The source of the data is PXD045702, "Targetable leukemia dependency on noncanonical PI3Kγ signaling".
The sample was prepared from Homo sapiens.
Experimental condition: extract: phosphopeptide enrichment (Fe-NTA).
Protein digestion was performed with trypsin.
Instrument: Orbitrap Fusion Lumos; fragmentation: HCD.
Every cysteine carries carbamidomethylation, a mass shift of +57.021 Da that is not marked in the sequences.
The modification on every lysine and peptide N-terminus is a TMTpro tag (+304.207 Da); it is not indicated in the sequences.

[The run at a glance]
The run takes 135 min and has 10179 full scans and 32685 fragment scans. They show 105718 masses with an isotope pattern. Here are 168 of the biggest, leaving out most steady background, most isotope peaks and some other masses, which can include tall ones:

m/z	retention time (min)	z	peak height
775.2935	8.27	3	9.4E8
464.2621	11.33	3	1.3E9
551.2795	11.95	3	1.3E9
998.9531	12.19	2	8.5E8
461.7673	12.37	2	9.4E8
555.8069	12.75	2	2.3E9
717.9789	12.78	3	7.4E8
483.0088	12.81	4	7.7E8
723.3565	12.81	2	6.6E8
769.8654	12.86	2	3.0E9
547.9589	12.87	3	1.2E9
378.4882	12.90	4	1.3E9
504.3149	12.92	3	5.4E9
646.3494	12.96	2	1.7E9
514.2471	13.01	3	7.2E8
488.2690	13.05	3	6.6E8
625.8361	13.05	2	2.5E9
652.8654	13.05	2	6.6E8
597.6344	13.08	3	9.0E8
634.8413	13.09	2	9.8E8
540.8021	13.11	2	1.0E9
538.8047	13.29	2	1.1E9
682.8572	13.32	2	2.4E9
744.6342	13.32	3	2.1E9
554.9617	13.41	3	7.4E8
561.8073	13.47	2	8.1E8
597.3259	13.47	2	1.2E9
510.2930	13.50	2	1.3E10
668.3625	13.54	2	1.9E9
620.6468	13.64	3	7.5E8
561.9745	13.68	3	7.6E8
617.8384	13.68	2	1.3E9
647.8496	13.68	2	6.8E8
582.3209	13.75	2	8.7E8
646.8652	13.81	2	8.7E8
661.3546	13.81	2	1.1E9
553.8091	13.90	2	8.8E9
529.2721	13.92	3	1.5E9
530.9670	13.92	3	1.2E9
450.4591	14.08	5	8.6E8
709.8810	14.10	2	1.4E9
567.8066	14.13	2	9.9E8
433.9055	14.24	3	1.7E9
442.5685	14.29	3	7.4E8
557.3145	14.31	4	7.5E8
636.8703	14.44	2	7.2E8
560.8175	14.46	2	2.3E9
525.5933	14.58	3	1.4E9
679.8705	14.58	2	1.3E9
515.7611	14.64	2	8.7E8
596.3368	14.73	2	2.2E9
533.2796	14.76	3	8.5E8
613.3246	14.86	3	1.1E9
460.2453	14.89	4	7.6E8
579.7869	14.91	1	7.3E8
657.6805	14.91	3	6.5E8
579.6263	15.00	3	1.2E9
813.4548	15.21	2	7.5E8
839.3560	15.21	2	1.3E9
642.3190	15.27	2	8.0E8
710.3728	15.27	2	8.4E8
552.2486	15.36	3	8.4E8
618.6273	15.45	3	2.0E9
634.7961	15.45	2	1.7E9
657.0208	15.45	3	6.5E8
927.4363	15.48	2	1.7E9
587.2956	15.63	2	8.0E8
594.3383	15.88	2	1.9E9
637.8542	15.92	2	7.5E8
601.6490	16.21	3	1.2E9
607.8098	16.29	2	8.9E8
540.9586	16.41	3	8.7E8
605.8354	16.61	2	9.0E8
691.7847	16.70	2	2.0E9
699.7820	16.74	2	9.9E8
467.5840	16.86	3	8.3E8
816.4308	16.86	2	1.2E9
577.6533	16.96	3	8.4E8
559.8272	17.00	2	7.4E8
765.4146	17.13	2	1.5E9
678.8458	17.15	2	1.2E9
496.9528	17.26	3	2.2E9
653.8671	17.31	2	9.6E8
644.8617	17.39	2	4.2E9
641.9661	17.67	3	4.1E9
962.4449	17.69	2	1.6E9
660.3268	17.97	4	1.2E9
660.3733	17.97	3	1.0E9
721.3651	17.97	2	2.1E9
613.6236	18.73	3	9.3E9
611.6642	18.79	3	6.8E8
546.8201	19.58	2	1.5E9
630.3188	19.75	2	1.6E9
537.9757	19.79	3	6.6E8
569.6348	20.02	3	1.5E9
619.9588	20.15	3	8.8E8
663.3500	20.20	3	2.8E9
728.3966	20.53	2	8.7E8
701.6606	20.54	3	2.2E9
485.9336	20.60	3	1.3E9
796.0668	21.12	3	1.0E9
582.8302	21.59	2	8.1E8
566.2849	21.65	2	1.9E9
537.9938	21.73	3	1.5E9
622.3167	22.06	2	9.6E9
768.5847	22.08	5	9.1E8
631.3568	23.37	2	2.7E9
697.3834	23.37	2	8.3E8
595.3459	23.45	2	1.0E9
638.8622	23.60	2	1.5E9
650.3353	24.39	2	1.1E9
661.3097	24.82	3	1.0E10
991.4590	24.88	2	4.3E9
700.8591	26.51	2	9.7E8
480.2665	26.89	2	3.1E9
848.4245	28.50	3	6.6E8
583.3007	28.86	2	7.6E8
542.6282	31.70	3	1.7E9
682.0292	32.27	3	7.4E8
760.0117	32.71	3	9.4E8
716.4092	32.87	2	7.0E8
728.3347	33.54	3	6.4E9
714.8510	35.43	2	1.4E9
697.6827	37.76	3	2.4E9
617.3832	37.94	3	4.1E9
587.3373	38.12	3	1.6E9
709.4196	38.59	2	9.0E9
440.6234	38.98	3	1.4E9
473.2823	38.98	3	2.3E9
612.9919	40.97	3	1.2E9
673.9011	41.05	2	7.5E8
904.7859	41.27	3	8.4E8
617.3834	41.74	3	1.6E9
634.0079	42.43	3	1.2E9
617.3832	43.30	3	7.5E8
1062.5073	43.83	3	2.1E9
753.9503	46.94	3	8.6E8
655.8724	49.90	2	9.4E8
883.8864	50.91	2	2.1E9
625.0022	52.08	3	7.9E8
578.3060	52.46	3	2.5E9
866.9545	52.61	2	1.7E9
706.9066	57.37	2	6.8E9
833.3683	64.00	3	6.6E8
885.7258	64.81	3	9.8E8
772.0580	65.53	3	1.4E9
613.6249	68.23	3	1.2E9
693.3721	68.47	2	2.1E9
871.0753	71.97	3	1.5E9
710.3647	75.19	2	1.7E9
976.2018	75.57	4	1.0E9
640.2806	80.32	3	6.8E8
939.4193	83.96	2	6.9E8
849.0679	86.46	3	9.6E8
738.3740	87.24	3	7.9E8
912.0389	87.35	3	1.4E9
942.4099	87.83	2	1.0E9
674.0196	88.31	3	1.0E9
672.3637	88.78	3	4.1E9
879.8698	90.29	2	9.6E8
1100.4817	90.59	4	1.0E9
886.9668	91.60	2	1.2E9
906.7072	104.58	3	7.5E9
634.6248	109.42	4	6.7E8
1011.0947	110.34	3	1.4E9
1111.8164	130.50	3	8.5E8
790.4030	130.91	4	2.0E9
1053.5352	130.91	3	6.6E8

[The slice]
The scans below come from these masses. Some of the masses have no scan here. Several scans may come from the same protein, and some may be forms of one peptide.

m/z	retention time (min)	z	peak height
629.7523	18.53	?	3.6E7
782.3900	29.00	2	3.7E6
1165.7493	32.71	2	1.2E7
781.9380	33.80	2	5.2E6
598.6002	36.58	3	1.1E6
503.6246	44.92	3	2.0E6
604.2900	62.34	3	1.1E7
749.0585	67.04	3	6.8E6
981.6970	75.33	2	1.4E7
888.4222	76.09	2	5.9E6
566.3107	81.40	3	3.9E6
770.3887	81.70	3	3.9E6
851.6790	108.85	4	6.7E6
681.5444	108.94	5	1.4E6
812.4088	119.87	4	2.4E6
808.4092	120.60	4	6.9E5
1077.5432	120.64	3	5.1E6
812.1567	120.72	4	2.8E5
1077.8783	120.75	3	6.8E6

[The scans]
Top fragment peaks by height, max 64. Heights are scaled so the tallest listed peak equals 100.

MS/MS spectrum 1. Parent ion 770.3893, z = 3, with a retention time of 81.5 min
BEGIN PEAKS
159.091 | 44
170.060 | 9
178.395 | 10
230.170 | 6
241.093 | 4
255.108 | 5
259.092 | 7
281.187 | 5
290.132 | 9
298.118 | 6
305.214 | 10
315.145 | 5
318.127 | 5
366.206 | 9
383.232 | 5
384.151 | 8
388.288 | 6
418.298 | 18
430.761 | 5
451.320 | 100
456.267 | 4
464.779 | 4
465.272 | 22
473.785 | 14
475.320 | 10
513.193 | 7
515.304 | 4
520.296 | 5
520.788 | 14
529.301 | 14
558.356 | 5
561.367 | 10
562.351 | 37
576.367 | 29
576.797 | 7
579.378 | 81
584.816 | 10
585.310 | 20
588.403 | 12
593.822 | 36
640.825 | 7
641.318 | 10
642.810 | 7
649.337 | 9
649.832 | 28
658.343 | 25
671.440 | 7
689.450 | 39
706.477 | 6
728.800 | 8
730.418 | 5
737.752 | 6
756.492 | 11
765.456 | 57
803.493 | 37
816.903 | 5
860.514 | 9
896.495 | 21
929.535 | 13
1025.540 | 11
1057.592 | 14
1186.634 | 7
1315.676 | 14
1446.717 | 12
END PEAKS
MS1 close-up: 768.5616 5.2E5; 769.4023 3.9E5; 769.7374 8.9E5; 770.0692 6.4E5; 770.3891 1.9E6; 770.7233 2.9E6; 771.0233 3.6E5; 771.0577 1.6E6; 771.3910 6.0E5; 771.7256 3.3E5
Peptide: LGTLNGS(ph)QEEMWQK
Probability correct: 99%
Also possible: nothing close
Fragment annotation:
BEGIN PEAKS
159.091 | 44 W immonium
170.060 | 9 unknown
178.395 | 10 unknown
230.170 | 6 unknown
241.093 | 4 unknown
255.108 | 5 unknown
259.092 | 7 EE internal
281.187 | 5 unknown
290.132 | 9 MW-CO internal
298.118 | 6 unknown
305.214 | 10 tag ion
315.145 | 5 WQ internal
318.127 | 5 MW internal
366.206 | 9 unknown
383.232 | 5 y(3) 2+
384.151 | 8 unknown
388.288 | 6 unknown
418.298 | 18 b(1)
430.761 | 5 unknown
451.320 | 100 y(1)
456.267 | 4 unknown
464.779 | 4 unknown
465.272 | 22 unknown
473.785 | 14 unknown
475.320 | 10 b(2)
513.193 | 7 unknown
515.304 | 4 unknown
520.296 | 5 unknown
520.788 | 14 unknown
529.301 | 14 unknown
558.356 | 5 b(3)-H2O
561.367 | 10 y(2)-H2O
562.351 | 37 y(2)-NH3
576.367 | 29 b(3)
576.797 | 7 unknown
579.378 | 81 y(2)
584.816 | 10 unknown
585.310 | 20 unknown
588.403 | 12 unknown
593.822 | 36 unknown
640.825 | 7 unknown
641.318 | 10 unknown
642.810 | 7 unknown
649.337 | 9 unknown
649.832 | 28 unknown
658.343 | 25 unknown
671.440 | 7 b(4)-H2O
689.450 | 39 b(4)
706.477 | 6 unknown
728.800 | 8 unknown
730.418 | 5 unknown
737.752 | 6 unknown
756.492 | 11 unknown
765.456 | 57 y(3)
803.493 | 37 b(5)
816.903 | 5 unknown
860.514 | 9 b(6)
896.495 | 21 y(4)
929.535 | 13 b(7)-H3PO4
1025.540 | 11 y(5)
1057.592 | 14 b(8)-H3PO4
1186.634 | 7 b(9)-H3PO4
1315.676 | 14 b(10)-H3PO4
1446.717 | 12 b(11)-H3PO4
END PEAKS

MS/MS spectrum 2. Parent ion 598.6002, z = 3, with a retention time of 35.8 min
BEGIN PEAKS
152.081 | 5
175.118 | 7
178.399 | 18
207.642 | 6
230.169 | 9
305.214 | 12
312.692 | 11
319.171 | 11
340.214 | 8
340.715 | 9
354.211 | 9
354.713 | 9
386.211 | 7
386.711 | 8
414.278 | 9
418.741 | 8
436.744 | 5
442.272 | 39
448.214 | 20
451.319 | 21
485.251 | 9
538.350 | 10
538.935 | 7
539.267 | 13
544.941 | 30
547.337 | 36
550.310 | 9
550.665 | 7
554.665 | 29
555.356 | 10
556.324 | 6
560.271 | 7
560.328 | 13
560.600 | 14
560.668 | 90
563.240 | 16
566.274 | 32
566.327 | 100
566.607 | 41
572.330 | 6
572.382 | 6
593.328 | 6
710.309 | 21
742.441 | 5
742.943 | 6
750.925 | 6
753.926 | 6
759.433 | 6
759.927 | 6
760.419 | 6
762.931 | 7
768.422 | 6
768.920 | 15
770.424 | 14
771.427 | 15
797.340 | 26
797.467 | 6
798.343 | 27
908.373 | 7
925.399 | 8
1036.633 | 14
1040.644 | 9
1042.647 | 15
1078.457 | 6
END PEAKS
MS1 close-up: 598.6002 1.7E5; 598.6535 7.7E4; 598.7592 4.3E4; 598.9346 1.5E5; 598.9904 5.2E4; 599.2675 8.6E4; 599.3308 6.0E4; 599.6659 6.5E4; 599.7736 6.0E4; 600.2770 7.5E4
Peptide: HLS(ph)M(ox)QSFDESGR
Probability correct: 99%
Also possible: nothing close
Fragment annotation:
BEGIN PEAKS
152.081 | 5 unknown
175.118 | 7 y(1)
178.399 | 18 unknown
207.642 | 6 unknown
230.169 | 9 unknown
305.214 | 12 tag ion
312.692 | 11 b(3)-H3PO4 2+
319.171 | 11 y(3)
340.214 | 8 unknown
340.715 | 9 unknown
354.211 | 9 unknown
354.713 | 9 unknown
386.211 | 7 b(4)-H3PO4 2+
386.711 | 8 unknown
414.278 | 9 a(1)
418.741 | 8 unknown
436.744 | 5 unknown
442.272 | 39 b(1)
448.214 | 20 y(4)
451.319 | 21 unknown
485.251 | 9 unknown
538.350 | 10 unknown
538.935 | 7 unknown
539.267 | 13 unknown
544.941 | 30 unknown
547.337 | 36 unknown
550.310 | 9 unknown
550.665 | 7 unknown
554.665 | 29 unknown
555.356 | 10 b(2)
556.324 | 6 unknown
560.271 | 7 unknown
560.328 | 13 unknown
560.600 | 14 unknown
560.668 | 90 unknown
563.240 | 16 y(5)
566.274 | 32 unknown
566.327 | 100 unknown
566.607 | 41 unknown
572.330 | 6 unknown
572.382 | 6 unknown
593.328 | 6 unknown
710.309 | 21 y(6)
742.441 | 5 unknown
742.943 | 6 unknown
750.925 | 6 unknown
753.926 | 6 unknown
759.433 | 6 unknown
759.927 | 6 unknown
760.419 | 6 unknown
762.931 | 7 unknown
768.422 | 6 unknown
768.920 | 15 unknown
770.424 | 14 unknown
771.427 | 15 unknown
797.340 | 26 y(7)
797.467 | 6 unknown
798.343 | 27 y(7) M+1
908.373 | 7 y(8)-NH3
925.399 | 8 y(8)
1036.633 | 14 unknown
1040.644 | 9 unknown
1042.647 | 15 unknown
1078.457 | 6 unknown
END PEAKS

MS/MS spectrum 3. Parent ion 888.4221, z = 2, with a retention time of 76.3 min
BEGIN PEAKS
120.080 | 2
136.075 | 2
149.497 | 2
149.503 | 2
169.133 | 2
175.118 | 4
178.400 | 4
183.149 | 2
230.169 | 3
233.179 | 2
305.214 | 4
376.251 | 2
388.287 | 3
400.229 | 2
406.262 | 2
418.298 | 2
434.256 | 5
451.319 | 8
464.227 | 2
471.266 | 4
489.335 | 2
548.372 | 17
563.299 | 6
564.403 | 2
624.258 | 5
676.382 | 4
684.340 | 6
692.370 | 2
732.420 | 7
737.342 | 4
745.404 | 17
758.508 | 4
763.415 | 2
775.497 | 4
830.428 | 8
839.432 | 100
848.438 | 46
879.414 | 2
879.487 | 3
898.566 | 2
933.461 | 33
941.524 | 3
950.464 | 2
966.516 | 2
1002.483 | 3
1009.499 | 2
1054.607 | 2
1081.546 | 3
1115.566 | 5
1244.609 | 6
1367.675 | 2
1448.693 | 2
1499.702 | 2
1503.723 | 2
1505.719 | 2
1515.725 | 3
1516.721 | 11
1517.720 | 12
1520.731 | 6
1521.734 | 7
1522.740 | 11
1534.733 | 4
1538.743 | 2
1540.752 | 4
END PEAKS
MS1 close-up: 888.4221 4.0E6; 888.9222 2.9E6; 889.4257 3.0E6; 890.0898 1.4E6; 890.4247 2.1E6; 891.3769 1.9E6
Peptide: EELS(ph)PVLCMASR
Probability correct: 99%
Also possible: nothing close
Fragment annotation:
BEGIN PEAKS
120.080 | 2 unknown
136.075 | 2 unknown
149.497 | 2 unknown
149.503 | 2 unknown
169.133 | 2 unknown
175.118 | 4 y(1)
178.400 | 4 unknown
183.149 | 2 unknown
230.169 | 3 unknown
233.179 | 2 unknown
305.214 | 4 tag ion
376.251 | 2 unknown
388.287 | 3 unknown
400.229 | 2 unknown
406.262 | 2 a(1)
418.298 | 2 unknown
434.256 | 5 b(1)
451.319 | 8 unknown
464.227 | 2 y(4)
471.266 | 4 unknown
489.335 | 2 unknown
548.372 | 17 unknown
563.299 | 6 b(2)
564.403 | 2 unknown
624.258 | 5 y(5)
676.382 | 4 b(3)
684.340 | 6 unknown
692.370 | 2 unknown
732.420 | 7 unknown
737.342 | 4 y(6)
745.404 | 17 b(4)-H3PO4
758.508 | 4 unknown
763.415 | 2 unknown
775.497 | 4 unknown
830.428 | 8 unknown
839.432 | 100 p-H3PO4 2+
848.438 | 46 unknown
879.414 | 2 p-H2O 2+
879.487 | 3 unknown
898.566 | 2 unknown
933.461 | 33 y(8)
941.524 | 3 b(6)-H3PO4
950.464 | 2 unknown
966.516 | 2 unknown
1002.483 | 3 y(9)-H3PO4
1009.499 | 2 unknown
1054.607 | 2 b(7)-H3PO4
1081.546 | 3 unknown
1115.566 | 5 y(10)-H3PO4
1244.609 | 6 y(11)-H3PO4
1367.675 | 2 unknown
1448.693 | 2 unknown
1499.702 | 2 unknown
1503.723 | 2 unknown
1505.719 | 2 unknown
1515.725 | 3 unknown
1516.721 | 11 unknown
1517.720 | 12 unknown
1520.731 | 6 unknown
1521.734 | 7 unknown
1522.740 | 11 unknown
1534.733 | 4 unknown
1538.743 | 2 unknown
1540.752 | 4 unknown
END PEAKS

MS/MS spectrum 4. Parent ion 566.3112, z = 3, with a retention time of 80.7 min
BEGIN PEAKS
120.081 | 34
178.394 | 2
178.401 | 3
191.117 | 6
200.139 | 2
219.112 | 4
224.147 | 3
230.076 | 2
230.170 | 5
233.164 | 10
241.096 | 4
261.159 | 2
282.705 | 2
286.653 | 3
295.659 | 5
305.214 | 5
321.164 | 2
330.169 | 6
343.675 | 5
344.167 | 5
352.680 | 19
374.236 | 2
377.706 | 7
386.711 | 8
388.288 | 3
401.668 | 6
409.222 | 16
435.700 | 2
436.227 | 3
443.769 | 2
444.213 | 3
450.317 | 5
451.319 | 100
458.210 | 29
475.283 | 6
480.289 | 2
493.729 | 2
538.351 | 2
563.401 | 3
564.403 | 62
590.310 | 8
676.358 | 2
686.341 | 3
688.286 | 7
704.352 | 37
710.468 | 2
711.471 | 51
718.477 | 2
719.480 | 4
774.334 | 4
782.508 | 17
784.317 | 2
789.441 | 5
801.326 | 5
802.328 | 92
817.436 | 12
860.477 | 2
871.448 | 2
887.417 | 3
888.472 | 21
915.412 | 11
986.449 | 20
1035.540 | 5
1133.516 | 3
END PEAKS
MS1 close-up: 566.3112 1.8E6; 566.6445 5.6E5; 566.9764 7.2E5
Peptide: S(ph)TDNLAFLK
Probability correct: 85%
Also possible: ST(ph)DNLAFLK (prob. 15%)
Fragment annotation, assuming the first:
BEGIN PEAKS
120.081 | 34 F immonium
178.394 | 2 unknown
178.401 | 3 unknown
191.117 | 6 AF-CO internal
200.139 | 2 unknown
219.112 | 4 AF internal
224.147 | 3 unknown
230.076 | 2 DN internal
230.170 | 5 unknown
233.164 | 10 FL-CO internal
241.096 | 4 unknown
261.159 | 2 FL internal
282.705 | 2 y(2) 2+
286.653 | 3 unknown
295.659 | 5 unknown
305.214 | 5 tag ion
321.164 | 2 unknown
330.169 | 6 unknown
343.675 | 5 unknown
344.167 | 5 unknown
352.680 | 19 unknown
374.236 | 2 unknown
377.706 | 7 unknown
386.711 | 8 unknown
388.288 | 3 unknown
401.668 | 6 unknown
409.222 | 16 unknown
435.700 | 2 unknown
436.227 | 3 unknown
443.769 | 2 unknown
444.213 | 3 a(1)
450.317 | 5 unknown
451.319 | 100 y(1)
458.210 | 29 unknown
475.283 | 6 b(2)-H3PO4
480.289 | 2 unknown
493.729 | 2 unknown
538.351 | 2 unknown
563.401 | 3 unknown
564.403 | 62 y(2)
590.310 | 8 b(3)-H3PO4
676.358 | 2 unknown
686.341 | 3 unknown
688.286 | 7 b(3)
704.352 | 37 b(4)-H3PO4
710.468 | 2 unknown
711.471 | 51 y(3)
718.477 | 2 unknown
719.480 | 4 unknown
774.334 | 4 a(4)
782.508 | 17 y(4)
784.317 | 2 b(4)-H2O
789.441 | 5 unknown
801.326 | 5 unknown
802.328 | 92 b(4)
817.436 | 12 b(5)-H3PO4
860.477 | 2 unknown
871.448 | 2 unknown
887.417 | 3 a(5)
888.472 | 21 b(6)-H3PO4
915.412 | 11 b(5)
986.449 | 20 b(6)
1035.540 | 5 b(7)-H3PO4
1133.516 | 3 b(7)
END PEAKS

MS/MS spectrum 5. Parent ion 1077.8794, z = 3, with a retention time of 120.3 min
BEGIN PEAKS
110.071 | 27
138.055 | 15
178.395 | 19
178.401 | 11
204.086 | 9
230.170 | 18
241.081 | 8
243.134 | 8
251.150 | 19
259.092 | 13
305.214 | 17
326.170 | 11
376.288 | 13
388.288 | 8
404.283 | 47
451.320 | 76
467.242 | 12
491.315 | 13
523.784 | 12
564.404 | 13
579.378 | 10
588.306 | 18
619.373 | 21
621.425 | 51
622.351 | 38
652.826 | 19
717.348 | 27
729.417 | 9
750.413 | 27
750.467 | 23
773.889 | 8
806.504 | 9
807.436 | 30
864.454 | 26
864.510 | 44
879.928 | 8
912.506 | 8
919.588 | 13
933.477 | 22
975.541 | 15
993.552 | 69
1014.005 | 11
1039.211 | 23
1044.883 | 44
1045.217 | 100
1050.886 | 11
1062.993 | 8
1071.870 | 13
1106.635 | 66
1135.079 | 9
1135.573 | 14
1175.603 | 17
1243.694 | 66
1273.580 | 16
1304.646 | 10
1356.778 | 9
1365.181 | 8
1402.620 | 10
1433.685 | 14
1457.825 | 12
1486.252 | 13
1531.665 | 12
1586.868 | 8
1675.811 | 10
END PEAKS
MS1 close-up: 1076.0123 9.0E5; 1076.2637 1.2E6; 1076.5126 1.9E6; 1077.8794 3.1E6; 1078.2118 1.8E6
Peptide: VSQMNS(ph)LEQ(deam)ELETIHLENEGLK at M+1
Probability correct: 90%
Also possible: nothing close
Fragment annotation:
BEGIN PEAKS
110.071 | 27 H immonium
138.055 | 15 unknown
178.395 | 19 unknown
178.401 | 11 unknown
204.086 | 9 unknown
230.170 | 18 unknown
241.081 | 8 EQ(deam)-H2O internal
243.134 | 8 LE internal
251.150 | 19 IH internal
259.092 | 13 EQ(deam) internal
305.214 | 17 tag ion
326.170 | 11 unknown
376.288 | 13 a(1)
388.288 | 8 unknown
404.283 | 47 b(1)
451.320 | 76 y(1)
467.242 | 12 unknown
491.315 | 13 b(2)
523.784 | 12 unknown
564.404 | 13 y(2)
579.378 | 10 unknown
588.306 | 18 unknown
619.373 | 21 b(3)
621.425 | 51 y(3)
622.351 | 38 y(8) 2+
652.826 | 19 unknown
717.348 | 27 unknown
729.417 | 9 y(10) 2+
750.413 | 27 b(4)
750.467 | 23 y(4)
773.889 | 8 unknown
806.504 | 9 unknown
807.436 | 30 unknown
864.454 | 26 b(5)
864.510 | 44 y(5)
879.928 | 8 unknown
912.506 | 8 unknown
919.588 | 13 unknown
933.477 | 22 b(6)-H3PO4
975.541 | 15 y(6)-H2O
993.552 | 69 y(6)
1014.005 | 11 b(15)-H3PO4 2+
1039.211 | 23 unknown
1044.883 | 44 p-H3PO4 3+
1045.217 | 100 p-H3PO4 3+ M+1
1050.886 | 11 unknown
1062.993 | 8 b(15) 2+
1071.870 | 13 p-NH3 3+
1106.635 | 66 y(7)
1135.079 | 9 b(17)-H3PO4 2+
1135.573 | 14 b(17)-H3PO4 2+ M+1
1175.603 | 17 b(8)-H3PO4
1243.694 | 66 y(8)
1273.580 | 16 b(8)
1304.646 | 10 b(9)-H3PO4
1356.778 | 9 y(9)
1365.181 | 8 y(21)-H3PO4 2+
1402.620 | 10 b(9)
1433.685 | 14 b(10)-H3PO4
1457.825 | 12 y(10)
1486.252 | 13 unknown
1531.665 | 12 b(10)
1586.868 | 8 y(11)
1675.811 | 10 b(12)-H3PO4
END PEAKS

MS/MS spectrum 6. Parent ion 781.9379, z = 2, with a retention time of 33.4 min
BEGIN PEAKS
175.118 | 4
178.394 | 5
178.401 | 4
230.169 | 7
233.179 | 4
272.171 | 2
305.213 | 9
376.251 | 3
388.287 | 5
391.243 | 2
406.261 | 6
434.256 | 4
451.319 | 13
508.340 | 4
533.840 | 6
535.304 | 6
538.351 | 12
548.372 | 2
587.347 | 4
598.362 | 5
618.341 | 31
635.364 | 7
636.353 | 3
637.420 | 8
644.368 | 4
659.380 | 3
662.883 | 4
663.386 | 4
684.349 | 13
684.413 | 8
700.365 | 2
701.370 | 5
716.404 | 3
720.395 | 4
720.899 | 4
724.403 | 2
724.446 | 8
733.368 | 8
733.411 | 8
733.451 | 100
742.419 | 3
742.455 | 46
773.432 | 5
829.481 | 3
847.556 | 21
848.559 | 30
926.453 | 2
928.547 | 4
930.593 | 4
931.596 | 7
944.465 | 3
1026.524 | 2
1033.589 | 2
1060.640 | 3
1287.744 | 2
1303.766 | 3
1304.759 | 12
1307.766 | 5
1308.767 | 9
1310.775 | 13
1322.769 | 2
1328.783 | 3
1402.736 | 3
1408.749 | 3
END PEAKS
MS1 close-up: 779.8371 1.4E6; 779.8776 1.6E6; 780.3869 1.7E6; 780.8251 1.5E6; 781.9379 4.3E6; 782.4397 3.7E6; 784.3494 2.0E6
Peptide: TET(ph)PIVSK
Probability correct: 99%
Also possible: nothing close
Fragment annotation:
BEGIN PEAKS
175.118 | 4 unknown
178.394 | 5 unknown
178.401 | 4 unknown
230.169 | 7 unknown
233.179 | 4 unknown
272.171 | 2 unknown
305.213 | 9 tag ion
376.251 | 3 unknown
388.287 | 5 unknown
391.243 | 2 unknown
406.261 | 6 b(1)
434.256 | 4 unknown
451.319 | 13 y(1)
508.340 | 4 unknown
533.840 | 6 unknown
535.304 | 6 b(2)
538.351 | 12 y(2)
548.372 | 2 unknown
587.347 | 4 unknown
598.362 | 5 unknown
618.341 | 31 b(3)-H3PO4
635.364 | 7 unknown
636.353 | 3 unknown
637.420 | 8 y(3)
644.368 | 4 unknown
659.380 | 3 unknown
662.883 | 4 unknown
663.386 | 4 unknown
684.349 | 13 unknown
684.413 | 8 unknown
700.365 | 2 unknown
701.370 | 5 unknown
716.404 | 3 unknown
720.395 | 4 unknown
720.899 | 4 unknown
724.403 | 2 unknown
724.446 | 8 unknown
733.368 | 8 unknown
733.411 | 8 unknown
733.451 | 100 unknown
742.419 | 3 unknown
742.455 | 46 unknown
773.432 | 5 unknown
829.481 | 3 unknown
847.556 | 21 y(5)
848.559 | 30 unknown
926.453 | 2 b(5)
928.547 | 4 unknown
930.593 | 4 y(6)-H3PO4
931.596 | 7 unknown
944.465 | 3 unknown
1026.524 | 2 unknown
1033.589 | 2 unknown
1060.640 | 3 unknown
1287.744 | 2 unknown
1303.766 | 3 unknown
1304.759 | 12 unknown
1307.766 | 5 unknown
1308.767 | 9 unknown
1310.775 | 13 unknown
1322.769 | 2 unknown
1328.783 | 3 unknown
1402.736 | 3 unknown
1408.749 | 3 unknown
END PEAKS

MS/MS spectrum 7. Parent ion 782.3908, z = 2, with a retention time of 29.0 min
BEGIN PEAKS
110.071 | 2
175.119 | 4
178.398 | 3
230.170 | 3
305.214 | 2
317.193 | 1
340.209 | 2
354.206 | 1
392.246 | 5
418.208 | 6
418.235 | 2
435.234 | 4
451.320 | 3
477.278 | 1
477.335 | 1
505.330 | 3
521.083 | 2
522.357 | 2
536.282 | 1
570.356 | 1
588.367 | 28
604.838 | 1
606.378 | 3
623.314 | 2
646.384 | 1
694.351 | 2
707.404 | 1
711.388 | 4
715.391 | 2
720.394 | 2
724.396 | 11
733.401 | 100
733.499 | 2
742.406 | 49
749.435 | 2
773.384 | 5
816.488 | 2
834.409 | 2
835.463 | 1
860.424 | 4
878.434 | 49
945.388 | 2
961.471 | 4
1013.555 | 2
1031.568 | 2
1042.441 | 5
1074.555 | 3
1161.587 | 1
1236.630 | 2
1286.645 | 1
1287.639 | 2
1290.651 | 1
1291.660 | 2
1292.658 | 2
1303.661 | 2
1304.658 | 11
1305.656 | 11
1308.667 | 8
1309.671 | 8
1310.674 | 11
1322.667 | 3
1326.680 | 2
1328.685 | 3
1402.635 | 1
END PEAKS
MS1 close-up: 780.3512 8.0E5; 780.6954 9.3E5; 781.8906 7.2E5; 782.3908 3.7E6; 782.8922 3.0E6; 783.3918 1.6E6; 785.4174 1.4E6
Peptide: SLT(ph)PSASTPYR
Probability correct: 95%
Also possible: nothing close
Fragment annotation:
BEGIN PEAKS
110.071 | 2 unknown
175.119 | 4 y(1)
178.398 | 3 unknown
230.170 | 3 unknown
305.214 | 2 tag ion
317.193 | 1 unknown
340.209 | 2 unknown
354.206 | 1 unknown
392.246 | 5 b(1)
418.208 | 6 y(3)-NH3
418.235 | 2 unknown
435.234 | 4 y(3)
451.320 | 3 unknown
477.278 | 1 unknown
477.335 | 1 a(2)
505.330 | 3 b(2)
521.083 | 2 unknown
522.357 | 2 unknown
536.282 | 1 y(4)
570.356 | 1 unknown
588.367 | 28 b(3)-H3PO4
604.838 | 1 unknown
606.378 | 3 unknown
623.314 | 2 y(5)
646.384 | 1 unknown
694.351 | 2 y(6)
707.404 | 1 unknown
711.388 | 4 unknown
715.391 | 2 unknown
720.394 | 2 unknown
724.396 | 11 unknown
733.401 | 100 p-H3PO4 2+
733.499 | 2 unknown
742.406 | 49 unknown
749.435 | 2 unknown
773.384 | 5 p-H2O 2+
816.488 | 2 unknown
834.409 | 2 unknown
835.463 | 1 unknown
860.424 | 4 y(8)-H2O
878.434 | 49 y(8)
945.388 | 2 unknown
961.471 | 4 y(9)-H3PO4
1013.555 | 2 unknown
1031.568 | 2 b(8)-H3PO4
1042.441 | 5 unknown
1074.555 | 3 y(10)-H3PO4
1161.587 | 1 unknown
1236.630 | 2 unknown
1286.645 | 1 unknown
1287.639 | 2 unknown
1290.651 | 1 unknown
1291.660 | 2 unknown
1292.658 | 2 unknown
1303.661 | 2 unknown
1304.658 | 11 unknown
1305.656 | 11 unknown
1308.667 | 8 unknown
1309.671 | 8 unknown
1310.674 | 11 unknown
1322.667 | 3 unknown
1326.680 | 2 unknown
1328.685 | 3 unknown
1402.635 | 1 unknown
END PEAKS

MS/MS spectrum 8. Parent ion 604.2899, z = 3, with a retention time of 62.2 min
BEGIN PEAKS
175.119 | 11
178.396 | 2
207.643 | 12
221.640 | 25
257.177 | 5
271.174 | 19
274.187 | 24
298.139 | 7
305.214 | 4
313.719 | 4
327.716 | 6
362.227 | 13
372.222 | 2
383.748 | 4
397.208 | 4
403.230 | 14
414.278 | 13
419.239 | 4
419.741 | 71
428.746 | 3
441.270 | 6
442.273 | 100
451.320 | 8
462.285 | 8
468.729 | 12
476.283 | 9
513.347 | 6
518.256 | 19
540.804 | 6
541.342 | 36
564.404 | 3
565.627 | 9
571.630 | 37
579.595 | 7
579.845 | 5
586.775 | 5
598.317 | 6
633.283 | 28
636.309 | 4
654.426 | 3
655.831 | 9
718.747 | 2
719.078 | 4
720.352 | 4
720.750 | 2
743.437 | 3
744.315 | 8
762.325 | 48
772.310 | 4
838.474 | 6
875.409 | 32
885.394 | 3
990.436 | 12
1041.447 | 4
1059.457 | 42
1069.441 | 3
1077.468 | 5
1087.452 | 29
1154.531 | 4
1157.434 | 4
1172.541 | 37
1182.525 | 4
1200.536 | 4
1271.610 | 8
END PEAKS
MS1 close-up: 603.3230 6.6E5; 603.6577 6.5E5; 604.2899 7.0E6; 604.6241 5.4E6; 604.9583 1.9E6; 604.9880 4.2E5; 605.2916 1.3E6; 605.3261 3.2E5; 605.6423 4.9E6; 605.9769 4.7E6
Peptide: HVLS(ph)DLEDDEVR
Probability correct: 99%
Also possible: nothing close
Fragment annotation:
BEGIN PEAKS
175.119 | 11 y(1)
178.396 | 2 unknown
207.643 | 12 unknown
221.640 | 25 b(1) 2+
257.177 | 5 unknown
271.174 | 19 b(2) 2+
274.187 | 24 y(2)
298.139 | 7 unknown
305.214 | 4 tag ion
313.719 | 4 unknown
327.716 | 6 b(3) 2+
362.227 | 13 b(4)-H3PO4 2+
372.222 | 2 unknown
383.748 | 4 unknown
397.208 | 4 unknown
403.230 | 14 y(3)
414.278 | 13 a(1)
419.239 | 4 unknown
419.741 | 71 b(5)-H3PO4 2+
428.746 | 3 unknown
441.270 | 6 unknown
442.273 | 100 b(1)
451.320 | 8 unknown
462.285 | 8 unknown
468.729 | 12 b(5) 2+
476.283 | 9 b(6)-H3PO4 2+
513.347 | 6 a(2)
518.256 | 19 y(4)
540.804 | 6 b(7)-H3PO4 2+
541.342 | 36 b(2)
564.404 | 3 unknown
565.627 | 9 unknown
571.630 | 37 p-H3PO4 3+
579.595 | 7 unknown
579.845 | 5 unknown
586.775 | 5 y(10)-H3PO4 2+
598.317 | 6 b(8)-H3PO4 2+
633.283 | 28 y(5)
636.309 | 4 y(11)-H3PO4 2+
654.426 | 3 b(3)
655.831 | 9 b(9)-H3PO4 2+
718.747 | 2 unknown
719.078 | 4 unknown
720.352 | 4 b(10)-H3PO4 2+
720.750 | 2 unknown
743.437 | 3 unknown
744.315 | 8 y(6)-H2O
762.325 | 48 y(6)
772.310 | 4 unknown
838.474 | 6 b(5)-H3PO4
875.409 | 32 y(7)
885.394 | 3 unknown
990.436 | 12 y(8)
1041.447 | 4 unknown
1059.457 | 42 y(9)-H3PO4
1069.441 | 3 unknown
1077.468 | 5 unknown
1087.452 | 29 unknown
1154.531 | 4 unknown
1157.434 | 4 y(9)
1172.541 | 37 y(10)-H3PO4
1182.525 | 4 unknown
1200.536 | 4 unknown
1271.610 | 8 y(11)-H3PO4
END PEAKS

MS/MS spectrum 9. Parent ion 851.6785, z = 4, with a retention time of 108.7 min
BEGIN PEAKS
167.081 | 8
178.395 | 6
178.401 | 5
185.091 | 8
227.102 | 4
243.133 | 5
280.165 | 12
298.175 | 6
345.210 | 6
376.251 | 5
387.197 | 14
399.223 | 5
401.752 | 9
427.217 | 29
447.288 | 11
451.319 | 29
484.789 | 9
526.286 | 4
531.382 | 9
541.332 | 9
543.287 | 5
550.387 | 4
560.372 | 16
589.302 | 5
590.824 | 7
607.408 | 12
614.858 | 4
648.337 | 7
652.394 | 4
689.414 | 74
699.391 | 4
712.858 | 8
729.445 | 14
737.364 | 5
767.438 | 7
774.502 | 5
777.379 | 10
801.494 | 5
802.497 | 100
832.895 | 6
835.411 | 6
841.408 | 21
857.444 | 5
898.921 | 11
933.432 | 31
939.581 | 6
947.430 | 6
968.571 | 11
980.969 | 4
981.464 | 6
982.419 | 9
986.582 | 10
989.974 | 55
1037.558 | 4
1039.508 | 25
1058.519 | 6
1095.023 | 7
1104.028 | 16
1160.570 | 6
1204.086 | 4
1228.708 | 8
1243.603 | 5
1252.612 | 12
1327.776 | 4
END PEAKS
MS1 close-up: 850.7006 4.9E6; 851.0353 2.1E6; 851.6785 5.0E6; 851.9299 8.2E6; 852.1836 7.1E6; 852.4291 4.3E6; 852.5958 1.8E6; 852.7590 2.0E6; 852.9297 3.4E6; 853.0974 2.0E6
Peptide: AAIELPSLEVLS(ph)DQEEDREQCGVK
Probability correct: 99%
Also possible: nothing close
Fragment annotation:
BEGIN PEAKS
167.081 | 8 PS-H2O internal
178.395 | 6 unknown
178.401 | 5 unknown
185.091 | 8 PS internal
227.102 | 4 unknown
243.133 | 5 IE internal
280.165 | 12 LPS-H2O internal
298.175 | 6 LPS internal
345.210 | 6 unknown
376.251 | 5 b(1)
387.197 | 14 unknown
399.223 | 5 unknown
401.752 | 9 unknown
427.217 | 29 ELPS internal
447.288 | 11 b(2)
451.319 | 29 y(1)
484.789 | 9 unknown
526.286 | 4 PSLEV internal
531.382 | 9 unknown
541.332 | 9 unknown
543.287 | 5 unknown
550.387 | 4 y(2)
560.372 | 16 b(3)
589.302 | 5 unknown
590.824 | 7 y(7) 2+
607.408 | 12 y(3)
614.858 | 4 unknown
648.337 | 7 y(8) 2+
652.394 | 4 unknown
689.414 | 74 b(4)
699.391 | 4 unknown
712.858 | 8 y(9) 2+
729.445 | 14 unknown
737.364 | 5 unknown
767.438 | 7 y(4)
774.502 | 5 a(5)
777.379 | 10 y(10) 2+
801.494 | 5 unknown
802.497 | 100 b(5)
832.895 | 6 y(11)-NH3 2+
835.411 | 6 unknown
841.408 | 21 y(11) 2+
857.444 | 5 unknown
898.921 | 11 y(12) 2+
933.432 | 31 y(13)-H3PO4 2+
939.581 | 6 unknown
947.430 | 6 unknown
968.571 | 11 b(7)-H2O
980.969 | 4 unknown
981.464 | 6 unknown
982.419 | 9 y(13) 2+
986.582 | 10 b(7)
989.974 | 55 y(14)-H3PO4 2+
1037.558 | 4 unknown
1039.508 | 25 y(15)-H3PO4 2+
1058.519 | 6 unknown
1095.023 | 7 unknown
1104.028 | 16 y(16)-H3PO4 2+
1160.570 | 6 y(17)-H3PO4 2+
1204.086 | 4 y(18)-H3PO4 2+
1228.708 | 8 b(9)
1243.603 | 5 unknown
1252.612 | 12 y(19)-H3PO4 2+
1327.776 | 4 b(10)
END PEAKS

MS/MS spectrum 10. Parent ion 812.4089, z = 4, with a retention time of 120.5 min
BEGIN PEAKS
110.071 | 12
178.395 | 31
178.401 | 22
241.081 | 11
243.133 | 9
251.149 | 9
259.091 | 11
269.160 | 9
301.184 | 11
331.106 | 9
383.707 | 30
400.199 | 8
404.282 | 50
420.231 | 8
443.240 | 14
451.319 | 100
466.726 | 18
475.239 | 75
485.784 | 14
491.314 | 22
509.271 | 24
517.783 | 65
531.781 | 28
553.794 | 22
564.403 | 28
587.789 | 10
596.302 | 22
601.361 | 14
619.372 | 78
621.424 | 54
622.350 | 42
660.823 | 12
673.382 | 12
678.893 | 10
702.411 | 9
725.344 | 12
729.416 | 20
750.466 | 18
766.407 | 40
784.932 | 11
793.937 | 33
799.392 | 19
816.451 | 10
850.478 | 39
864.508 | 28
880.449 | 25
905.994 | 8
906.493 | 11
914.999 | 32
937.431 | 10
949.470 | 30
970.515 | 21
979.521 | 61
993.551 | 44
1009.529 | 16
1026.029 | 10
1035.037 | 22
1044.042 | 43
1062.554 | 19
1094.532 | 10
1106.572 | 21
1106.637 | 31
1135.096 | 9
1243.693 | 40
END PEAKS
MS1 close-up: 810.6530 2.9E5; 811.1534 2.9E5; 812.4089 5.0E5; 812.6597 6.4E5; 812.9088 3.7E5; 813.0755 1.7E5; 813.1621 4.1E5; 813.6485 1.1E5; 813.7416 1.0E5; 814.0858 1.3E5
Peptide: VSQM(ox)NS(ph)LEQ(deam)ELETIHLENEGLK
Probability correct: 90%
Also possible: nothing close
Fragment annotation:
BEGIN PEAKS
110.071 | 12 H immonium
178.395 | 31 unknown
178.401 | 22 unknown
241.081 | 11 EQ(deam)-H2O internal
243.133 | 9 LE internal
251.149 | 9 IH internal
259.091 | 11 EQ(deam) internal
269.160 | 9 unknown
301.184 | 11 unknown
331.106 | 9 unknown
383.707 | 30 unknown
400.199 | 8 unknown
404.282 | 50 b(1)
420.231 | 8 unknown
443.240 | 14 unknown
451.319 | 100 y(1)
466.726 | 18 unknown
475.239 | 75 unknown
485.784 | 14 unknown
491.314 | 22 b(2)
509.271 | 24 unknown
517.783 | 65 unknown
531.781 | 28 unknown
553.794 | 22 unknown
564.403 | 28 y(2)
587.789 | 10 unknown
596.302 | 22 unknown
601.361 | 14 b(3)-H2O
619.372 | 78 b(3)
621.424 | 54 y(3)
622.350 | 42 y(8) 2+
660.823 | 12 unknown
673.382 | 12 unknown
678.893 | 10 y(9) 2+
702.411 | 9 b(4)-CH4SO
725.344 | 12 unknown
729.416 | 20 y(10) 2+
750.466 | 18 y(4)
766.407 | 40 b(4)
784.932 | 11 y(11)-H2O 2+
793.937 | 33 y(11) 2+
799.392 | 19 unknown
816.451 | 10 b(5)-CH4SO
850.478 | 39 y(12) 2+
864.508 | 28 y(5)
880.449 | 25 b(5)
905.994 | 8 y(13)-H2O 2+
906.493 | 11 y(13)-NH3 2+
914.999 | 32 y(13) 2+
937.431 | 10 unknown
949.470 | 30 b(6)-H3PO4
970.515 | 21 y(14)-H2O 2+
979.521 | 61 y(14) 2+
993.551 | 44 y(6)
1009.529 | 16 unknown
1026.029 | 10 unknown
1035.037 | 22 y(15)-H2O 2+
1044.042 | 43 y(15) 2+
1062.554 | 19 b(7)-H3PO4
1094.532 | 10 unknown
1106.572 | 21 unknown
1106.637 | 31 y(7)
1135.096 | 9 y(17)-H3PO4 2+
1243.693 | 40 y(8)
END PEAKS

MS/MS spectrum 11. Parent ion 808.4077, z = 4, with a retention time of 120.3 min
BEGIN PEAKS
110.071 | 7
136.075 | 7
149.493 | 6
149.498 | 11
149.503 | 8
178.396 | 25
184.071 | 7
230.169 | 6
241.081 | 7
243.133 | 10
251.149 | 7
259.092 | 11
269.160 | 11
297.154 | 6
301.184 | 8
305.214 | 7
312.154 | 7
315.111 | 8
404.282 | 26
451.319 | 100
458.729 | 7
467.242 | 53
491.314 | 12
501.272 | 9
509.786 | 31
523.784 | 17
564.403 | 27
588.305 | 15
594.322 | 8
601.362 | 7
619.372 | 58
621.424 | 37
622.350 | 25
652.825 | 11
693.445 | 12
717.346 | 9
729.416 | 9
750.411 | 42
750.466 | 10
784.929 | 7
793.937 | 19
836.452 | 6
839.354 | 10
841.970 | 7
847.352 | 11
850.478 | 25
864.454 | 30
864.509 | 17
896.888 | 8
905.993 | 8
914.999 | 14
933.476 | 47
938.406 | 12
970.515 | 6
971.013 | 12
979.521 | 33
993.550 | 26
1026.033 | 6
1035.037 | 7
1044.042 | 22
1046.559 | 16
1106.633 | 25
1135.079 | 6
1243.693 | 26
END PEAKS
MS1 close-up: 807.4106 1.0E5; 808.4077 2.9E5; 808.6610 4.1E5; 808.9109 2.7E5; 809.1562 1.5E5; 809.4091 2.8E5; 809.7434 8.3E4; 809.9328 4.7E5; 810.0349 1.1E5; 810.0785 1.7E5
Compared with scan 10, the neutral mass is about 16.00 Da lighter. Recurring here: scan 10's y(8), y(8) 2+, y(10) 2+, y(11) 2+, y(12) 2+, y(13) 2+, y(14) 2+ and y(15) 2+. Moved by the same mass: that scan's b(4) to 750.411, b(5) to 864.454.
Peptide: VSQMNS(ph)LEQ(deam)ELETIHLENEGLK
Probability correct: 90%
Also possible: nothing close
Fragment annotation:
BEGIN PEAKS
110.071 | 7 H immonium
136.075 | 7 unknown
149.493 | 6 unknown
149.498 | 11 unknown
149.503 | 8 unknown
178.396 | 25 unknown
184.071 | 7 unknown
230.169 | 6 unknown
241.081 | 7 EQ(deam)-H2O internal
243.133 | 10 LE internal
251.149 | 7 IH internal
259.092 | 11 EQ(deam) internal
269.160 | 11 unknown
297.154 | 6 unknown
301.184 | 8 unknown
305.214 | 7 tag ion
312.154 | 7 unknown
315.111 | 8 unknown
404.282 | 26 b(1)
451.319 | 100 y(1)
458.729 | 7 unknown
467.242 | 53 unknown
491.314 | 12 b(2)
501.272 | 9 unknown
509.786 | 31 unknown
523.784 | 17 unknown
564.403 | 27 y(2)
588.305 | 15 unknown
594.322 | 8 unknown
601.362 | 7 b(3)-H2O
619.372 | 58 b(3)
621.424 | 37 y(3)
622.350 | 25 y(8) 2+
652.825 | 11 unknown
693.445 | 12 unknown
717.346 | 9 unknown
729.416 | 9 y(10) 2+
750.411 | 42 b(4)
750.466 | 10 y(4)
784.929 | 7 y(11)-H2O 2+
793.937 | 19 y(11) 2+
836.452 | 6 unknown
839.354 | 10 unknown
841.970 | 7 y(12)-NH3 2+
847.352 | 11 unknown
850.478 | 25 y(12) 2+
864.454 | 30 b(5)
864.509 | 17 y(5)
896.888 | 8 unknown
905.993 | 8 y(13)-H2O 2+
914.999 | 14 y(13) 2+
933.476 | 47 b(6)-H3PO4
938.406 | 12 unknown
970.515 | 6 y(14)-H2O 2+
971.013 | 12 y(14)-NH3 2+
979.521 | 33 y(14) 2+
993.550 | 26 y(6)
1026.033 | 6 unknown
1035.037 | 7 y(15)-H2O 2+
1044.042 | 22 y(15) 2+
1046.559 | 16 b(7)-H3PO4
1106.633 | 25 y(7)
1135.079 | 6 unknown
1243.693 | 26 y(8)
END PEAKS

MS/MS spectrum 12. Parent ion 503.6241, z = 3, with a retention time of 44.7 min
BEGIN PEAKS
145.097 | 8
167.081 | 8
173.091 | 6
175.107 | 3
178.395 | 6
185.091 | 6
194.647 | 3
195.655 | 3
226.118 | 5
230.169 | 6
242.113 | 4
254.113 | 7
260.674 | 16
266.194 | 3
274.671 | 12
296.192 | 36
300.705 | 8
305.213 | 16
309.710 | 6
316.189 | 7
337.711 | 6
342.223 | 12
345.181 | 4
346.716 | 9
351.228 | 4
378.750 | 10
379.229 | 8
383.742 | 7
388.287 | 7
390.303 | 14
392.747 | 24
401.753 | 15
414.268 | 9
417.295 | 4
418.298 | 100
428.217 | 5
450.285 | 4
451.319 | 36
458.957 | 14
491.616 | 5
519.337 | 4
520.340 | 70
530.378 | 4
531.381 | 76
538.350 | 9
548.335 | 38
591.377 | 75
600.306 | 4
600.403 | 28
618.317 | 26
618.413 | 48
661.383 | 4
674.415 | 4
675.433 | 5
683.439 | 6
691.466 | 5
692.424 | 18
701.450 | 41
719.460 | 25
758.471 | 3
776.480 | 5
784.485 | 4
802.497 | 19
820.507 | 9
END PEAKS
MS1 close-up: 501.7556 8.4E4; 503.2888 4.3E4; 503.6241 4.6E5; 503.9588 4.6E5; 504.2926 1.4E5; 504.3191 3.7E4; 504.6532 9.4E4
Peptide: IISTTAS(ph)K
Probability correct: 99%
Also possible: nothing close
Fragment annotation:
BEGIN PEAKS
145.097 | 8 TA-CO internal
167.081 | 8 unknown
173.091 | 6 TA internal
175.107 | 3 unknown
178.395 | 6 unknown
185.091 | 6 unknown
194.647 | 3 unknown
195.655 | 3 unknown
226.118 | 5 unknown
230.169 | 6 unknown
242.113 | 4 unknown
254.113 | 7 unknown
260.674 | 16 y(2)-H3PO4 2+
266.194 | 3 unknown
274.671 | 12 unknown
296.192 | 36 y(3)-H3PO4 2+
300.705 | 8 unknown
305.213 | 16 tag ion
309.710 | 6 unknown
316.189 | 7 unknown
337.711 | 6 unknown
342.223 | 12 unknown
345.181 | 4 y(3) 2+
346.716 | 9 y(4)-H3PO4 2+
351.228 | 4 unknown
378.750 | 10 unknown
379.229 | 8 unknown
383.742 | 7 unknown
388.287 | 7 unknown
390.303 | 14 a(1)
392.747 | 24 unknown
401.753 | 15 unknown
414.268 | 9 unknown
417.295 | 4 unknown
418.298 | 100 b(1)
428.217 | 5 unknown
450.285 | 4 unknown
451.319 | 36 y(1)
458.957 | 14 unknown
491.616 | 5 unknown
519.337 | 4 unknown
520.340 | 70 y(2)-H3PO4
530.378 | 4 unknown
531.381 | 76 b(2)
538.350 | 9 unknown
548.335 | 38 unknown
591.377 | 75 y(3)-H3PO4
600.306 | 4 y(2)-H2O
600.403 | 28 b(3)-H2O
618.317 | 26 y(2)
618.413 | 48 b(3)
661.383 | 4 unknown
674.415 | 4 unknown
675.433 | 5 unknown
683.439 | 6 unknown
691.466 | 5 a(4)
692.424 | 18 y(4)-H3PO4
701.450 | 41 b(4)-H2O
719.460 | 25 b(4)
758.471 | 3 unknown
776.480 | 5 unknown
784.485 | 4 unknown
802.497 | 19 b(5)-H2O
820.507 | 9 b(5)
END PEAKS

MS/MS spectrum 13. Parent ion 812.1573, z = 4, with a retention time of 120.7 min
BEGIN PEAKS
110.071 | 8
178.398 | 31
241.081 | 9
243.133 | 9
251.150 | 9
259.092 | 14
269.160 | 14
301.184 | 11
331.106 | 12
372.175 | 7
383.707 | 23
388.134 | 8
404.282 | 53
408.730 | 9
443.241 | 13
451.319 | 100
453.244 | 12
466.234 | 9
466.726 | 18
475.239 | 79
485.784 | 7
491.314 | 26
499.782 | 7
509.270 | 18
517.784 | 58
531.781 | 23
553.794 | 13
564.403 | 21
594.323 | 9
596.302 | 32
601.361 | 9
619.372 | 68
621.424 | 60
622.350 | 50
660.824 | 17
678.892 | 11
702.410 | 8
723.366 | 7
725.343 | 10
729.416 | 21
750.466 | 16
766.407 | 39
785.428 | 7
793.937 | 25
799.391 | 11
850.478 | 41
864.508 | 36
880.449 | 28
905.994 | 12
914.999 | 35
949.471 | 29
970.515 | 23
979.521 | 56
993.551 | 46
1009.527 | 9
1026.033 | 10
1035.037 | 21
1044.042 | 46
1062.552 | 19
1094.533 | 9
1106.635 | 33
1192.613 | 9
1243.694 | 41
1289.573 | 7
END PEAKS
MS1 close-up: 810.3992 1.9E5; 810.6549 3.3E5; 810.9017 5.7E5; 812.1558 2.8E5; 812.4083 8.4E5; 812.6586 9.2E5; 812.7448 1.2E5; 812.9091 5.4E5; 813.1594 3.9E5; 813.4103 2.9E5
Relative to scan 10, the neutral mass is about 1.01 Da lighter. The peaks in common include scan 10's y(7), y(8), y(8) 2+, y(9) 2+, y(10) 2+, y(11) 2+, y(12) 2+ and y(13) 2+.
Peptide: VSQM(ox)NS(ph)LEQELETIHLENEGLK
Probability correct: 90%
Also possible: nothing close
Fragment annotation:
BEGIN PEAKS
110.071 | 8 H immonium
178.398 | 31 unknown
241.081 | 9 unknown
243.133 | 9 LE internal
251.150 | 9 IH internal
259.092 | 14 unknown
269.160 | 14 unknown
301.184 | 11 unknown
331.106 | 12 unknown
372.175 | 7 ELE internal
383.707 | 23 unknown
388.134 | 8 unknown
404.282 | 53 b(1)
408.730 | 9 unknown
443.241 | 13 unknown
451.319 | 100 y(1)
453.244 | 12 unknown
466.234 | 9 unknown
466.726 | 18 unknown
475.239 | 79 unknown
485.784 | 7 unknown
491.314 | 26 b(2)
499.782 | 7 unknown
509.270 | 18 unknown
517.784 | 58 unknown
531.781 | 23 unknown
553.794 | 13 unknown
564.403 | 21 y(2)
594.323 | 9 unknown
596.302 | 32 unknown
601.361 | 9 b(3)-H2O
619.372 | 68 b(3)
621.424 | 60 y(3)
622.350 | 50 y(8) 2+
660.824 | 17 unknown
678.892 | 11 y(9) 2+
702.410 | 8 b(4)-CH4SO
723.366 | 7 unknown
725.343 | 10 unknown
729.416 | 21 y(10) 2+
750.466 | 16 y(4)
766.407 | 39 b(4)
785.428 | 7 y(11)-NH3 2+
793.937 | 25 y(11) 2+
799.391 | 11 unknown
850.478 | 41 y(12) 2+
864.508 | 36 y(5)
880.449 | 28 b(5)
905.994 | 12 y(13)-H2O 2+
914.999 | 35 y(13) 2+
949.471 | 29 b(6)-H3PO4
970.515 | 23 y(14)-NH3 2+
979.521 | 56 unknown
993.551 | 46 y(6)
1009.527 | 9 unknown
1026.033 | 10 unknown
1035.037 | 21 y(15)-NH3 2+
1044.042 | 46 unknown
1062.552 | 19 b(7)-H3PO4
1094.533 | 9 unknown
1106.635 | 33 y(7)
1192.613 | 9 unknown
1243.694 | 41 y(8)
1289.573 | 7 b(8)
END PEAKS

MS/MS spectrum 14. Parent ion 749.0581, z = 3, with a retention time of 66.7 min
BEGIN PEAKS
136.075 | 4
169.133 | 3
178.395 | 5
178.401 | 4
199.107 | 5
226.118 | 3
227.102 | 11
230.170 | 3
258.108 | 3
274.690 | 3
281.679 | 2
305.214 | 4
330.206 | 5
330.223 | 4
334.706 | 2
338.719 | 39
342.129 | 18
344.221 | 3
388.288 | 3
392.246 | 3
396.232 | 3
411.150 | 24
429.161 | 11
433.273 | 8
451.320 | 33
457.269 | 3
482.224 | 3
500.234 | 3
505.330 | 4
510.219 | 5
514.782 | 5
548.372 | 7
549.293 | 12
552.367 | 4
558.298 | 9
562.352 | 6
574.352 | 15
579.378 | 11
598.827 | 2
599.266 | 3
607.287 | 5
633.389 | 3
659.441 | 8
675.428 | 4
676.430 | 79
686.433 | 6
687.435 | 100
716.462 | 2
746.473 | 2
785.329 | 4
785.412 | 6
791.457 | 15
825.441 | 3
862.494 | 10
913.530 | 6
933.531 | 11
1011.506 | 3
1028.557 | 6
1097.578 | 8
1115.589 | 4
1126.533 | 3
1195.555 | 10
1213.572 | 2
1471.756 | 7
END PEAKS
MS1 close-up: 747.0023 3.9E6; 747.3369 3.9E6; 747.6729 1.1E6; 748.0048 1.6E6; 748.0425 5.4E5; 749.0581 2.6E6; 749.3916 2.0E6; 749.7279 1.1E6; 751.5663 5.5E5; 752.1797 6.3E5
Peptide: SLS(ph)IPEDSVAADPQK
Probability correct: 99%
Also possible: nothing close
Fragment annotation:
BEGIN PEAKS
136.075 | 4 unknown
169.133 | 3 unknown
178.395 | 5 unknown
178.401 | 4 unknown
199.107 | 5 PE-CO internal
226.118 | 3 PQ internal
227.102 | 11 PE internal
230.170 | 3 unknown
258.108 | 3 AAD internal
274.690 | 3 unknown
281.679 | 2 y(2)-NH3 2+
305.214 | 4 tag ion
330.206 | 5 y(3)-NH3 2+
330.223 | 4 unknown
334.706 | 2 unknown
338.719 | 39 y(3) 2+
342.129 | 18 PED internal
344.221 | 3 unknown
388.288 | 3 unknown
392.246 | 3 b(1)
396.232 | 3 y(4) 2+
411.150 | 24 unknown
429.161 | 11 PEDS internal
433.273 | 8 unknown
451.320 | 33 y(1)
457.269 | 3 unknown
482.224 | 3 unknown
500.234 | 3 unknown
505.330 | 4 b(2)
510.219 | 5 unknown
514.782 | 5 unknown
548.372 | 7 unknown
549.293 | 12 unknown
552.367 | 4 unknown
558.298 | 9 unknown
562.352 | 6 y(2)-NH3
574.352 | 15 b(3)-H3PO4
579.378 | 11 y(2)
598.827 | 2 unknown
599.266 | 3 PEDSVA internal
607.287 | 5 unknown
633.389 | 3 unknown
659.441 | 8 unknown
675.428 | 4 unknown
676.430 | 79 y(3)
686.433 | 6 unknown
687.435 | 100 b(4)-H3PO4
716.462 | 2 unknown
746.473 | 2 unknown
785.329 | 4 unknown
785.412 | 6 b(4)
791.457 | 15 y(4)
825.441 | 3 unknown
862.494 | 10 y(5)
913.530 | 6 b(6)-H3PO4
933.531 | 11 y(6)
1011.506 | 3 b(6)
1028.557 | 6 b(7)-H3PO4
1097.578 | 8 unknown
1115.589 | 4 b(8)-H3PO4
1126.533 | 3 b(7)
1195.555 | 10 b(8)-H2O
1213.572 | 2 b(8)
1471.756 | 7 b(12)-H3PO4
END PEAKS

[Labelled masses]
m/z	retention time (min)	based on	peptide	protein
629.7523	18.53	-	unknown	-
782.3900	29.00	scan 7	SLT(ph)PSASTPYR	NIN
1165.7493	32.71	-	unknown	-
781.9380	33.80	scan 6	TET(ph)PIVSK	VAPB
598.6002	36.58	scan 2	HLS(ph)M(ox)QSFDESGR	NIN
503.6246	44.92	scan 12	IISTTAS(ph)K	VAPB
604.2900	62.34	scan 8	HVLS(ph)DLEDDEVR	NIN
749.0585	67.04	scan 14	SLS(ph)IPEDSVAADPQK	SPATA13
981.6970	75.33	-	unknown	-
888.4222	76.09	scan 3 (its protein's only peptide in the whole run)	EELS(ph)PVLCMASR	PLAGL2 (rests on one peptide)
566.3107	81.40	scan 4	S(ph)TDNLAFLK (site uncertain)	SPATA13
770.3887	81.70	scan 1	LGTLNGS(ph)QEEMWQK	NIN
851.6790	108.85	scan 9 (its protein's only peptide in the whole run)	AAIELPSLEVLS(ph)DQEEDREQCGVK	EIF2AK1 (rests on one peptide)
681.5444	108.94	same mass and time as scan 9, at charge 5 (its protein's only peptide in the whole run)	AAIELPSLEVLS(ph)DQEEDREQCGVK	EIF2AK1 (rests on one peptide)
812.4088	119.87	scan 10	VSQM(ox)NS(ph)LEQ(deam)ELETIHLENEGLK	NIN
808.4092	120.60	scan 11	VSQMNS(ph)LEQ(deam)ELETIHLENEGLK	NIN
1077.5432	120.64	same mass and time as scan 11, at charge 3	VSQMNS(ph)LEQ(deam)ELETIHLENEGLK	NIN
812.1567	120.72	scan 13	VSQM(ox)NS(ph)LEQELETIHLENEGLK	NIN
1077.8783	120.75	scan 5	VSQMNS(ph)LEQ(deam)ELETIHLENEGLK at M+1	NIN

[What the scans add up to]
- Scans 1, 2, 5, 7, 8, 10, 11 and 13: 5 peptides of Ninein (NIN, Q8N4C6). These scans cover residues 252-262, 267-278, 1142-1153, 1544-1557 and 1926-1947 of its 2090 residues.
- Scans 4 and 14: 2 peptides of Isoform 6 of Spermatogenesis-associated protein 13 (SPATA13, Q96N96-6). These scans cover residues 254-262 and 600-614 of its 1277 residues.
- Scans 6 and 12: 2 peptides of Vesicle-associated membrane protein-associated protein B/C (VAPB, O95292). These scans cover residues 140-155 of its 243 residues.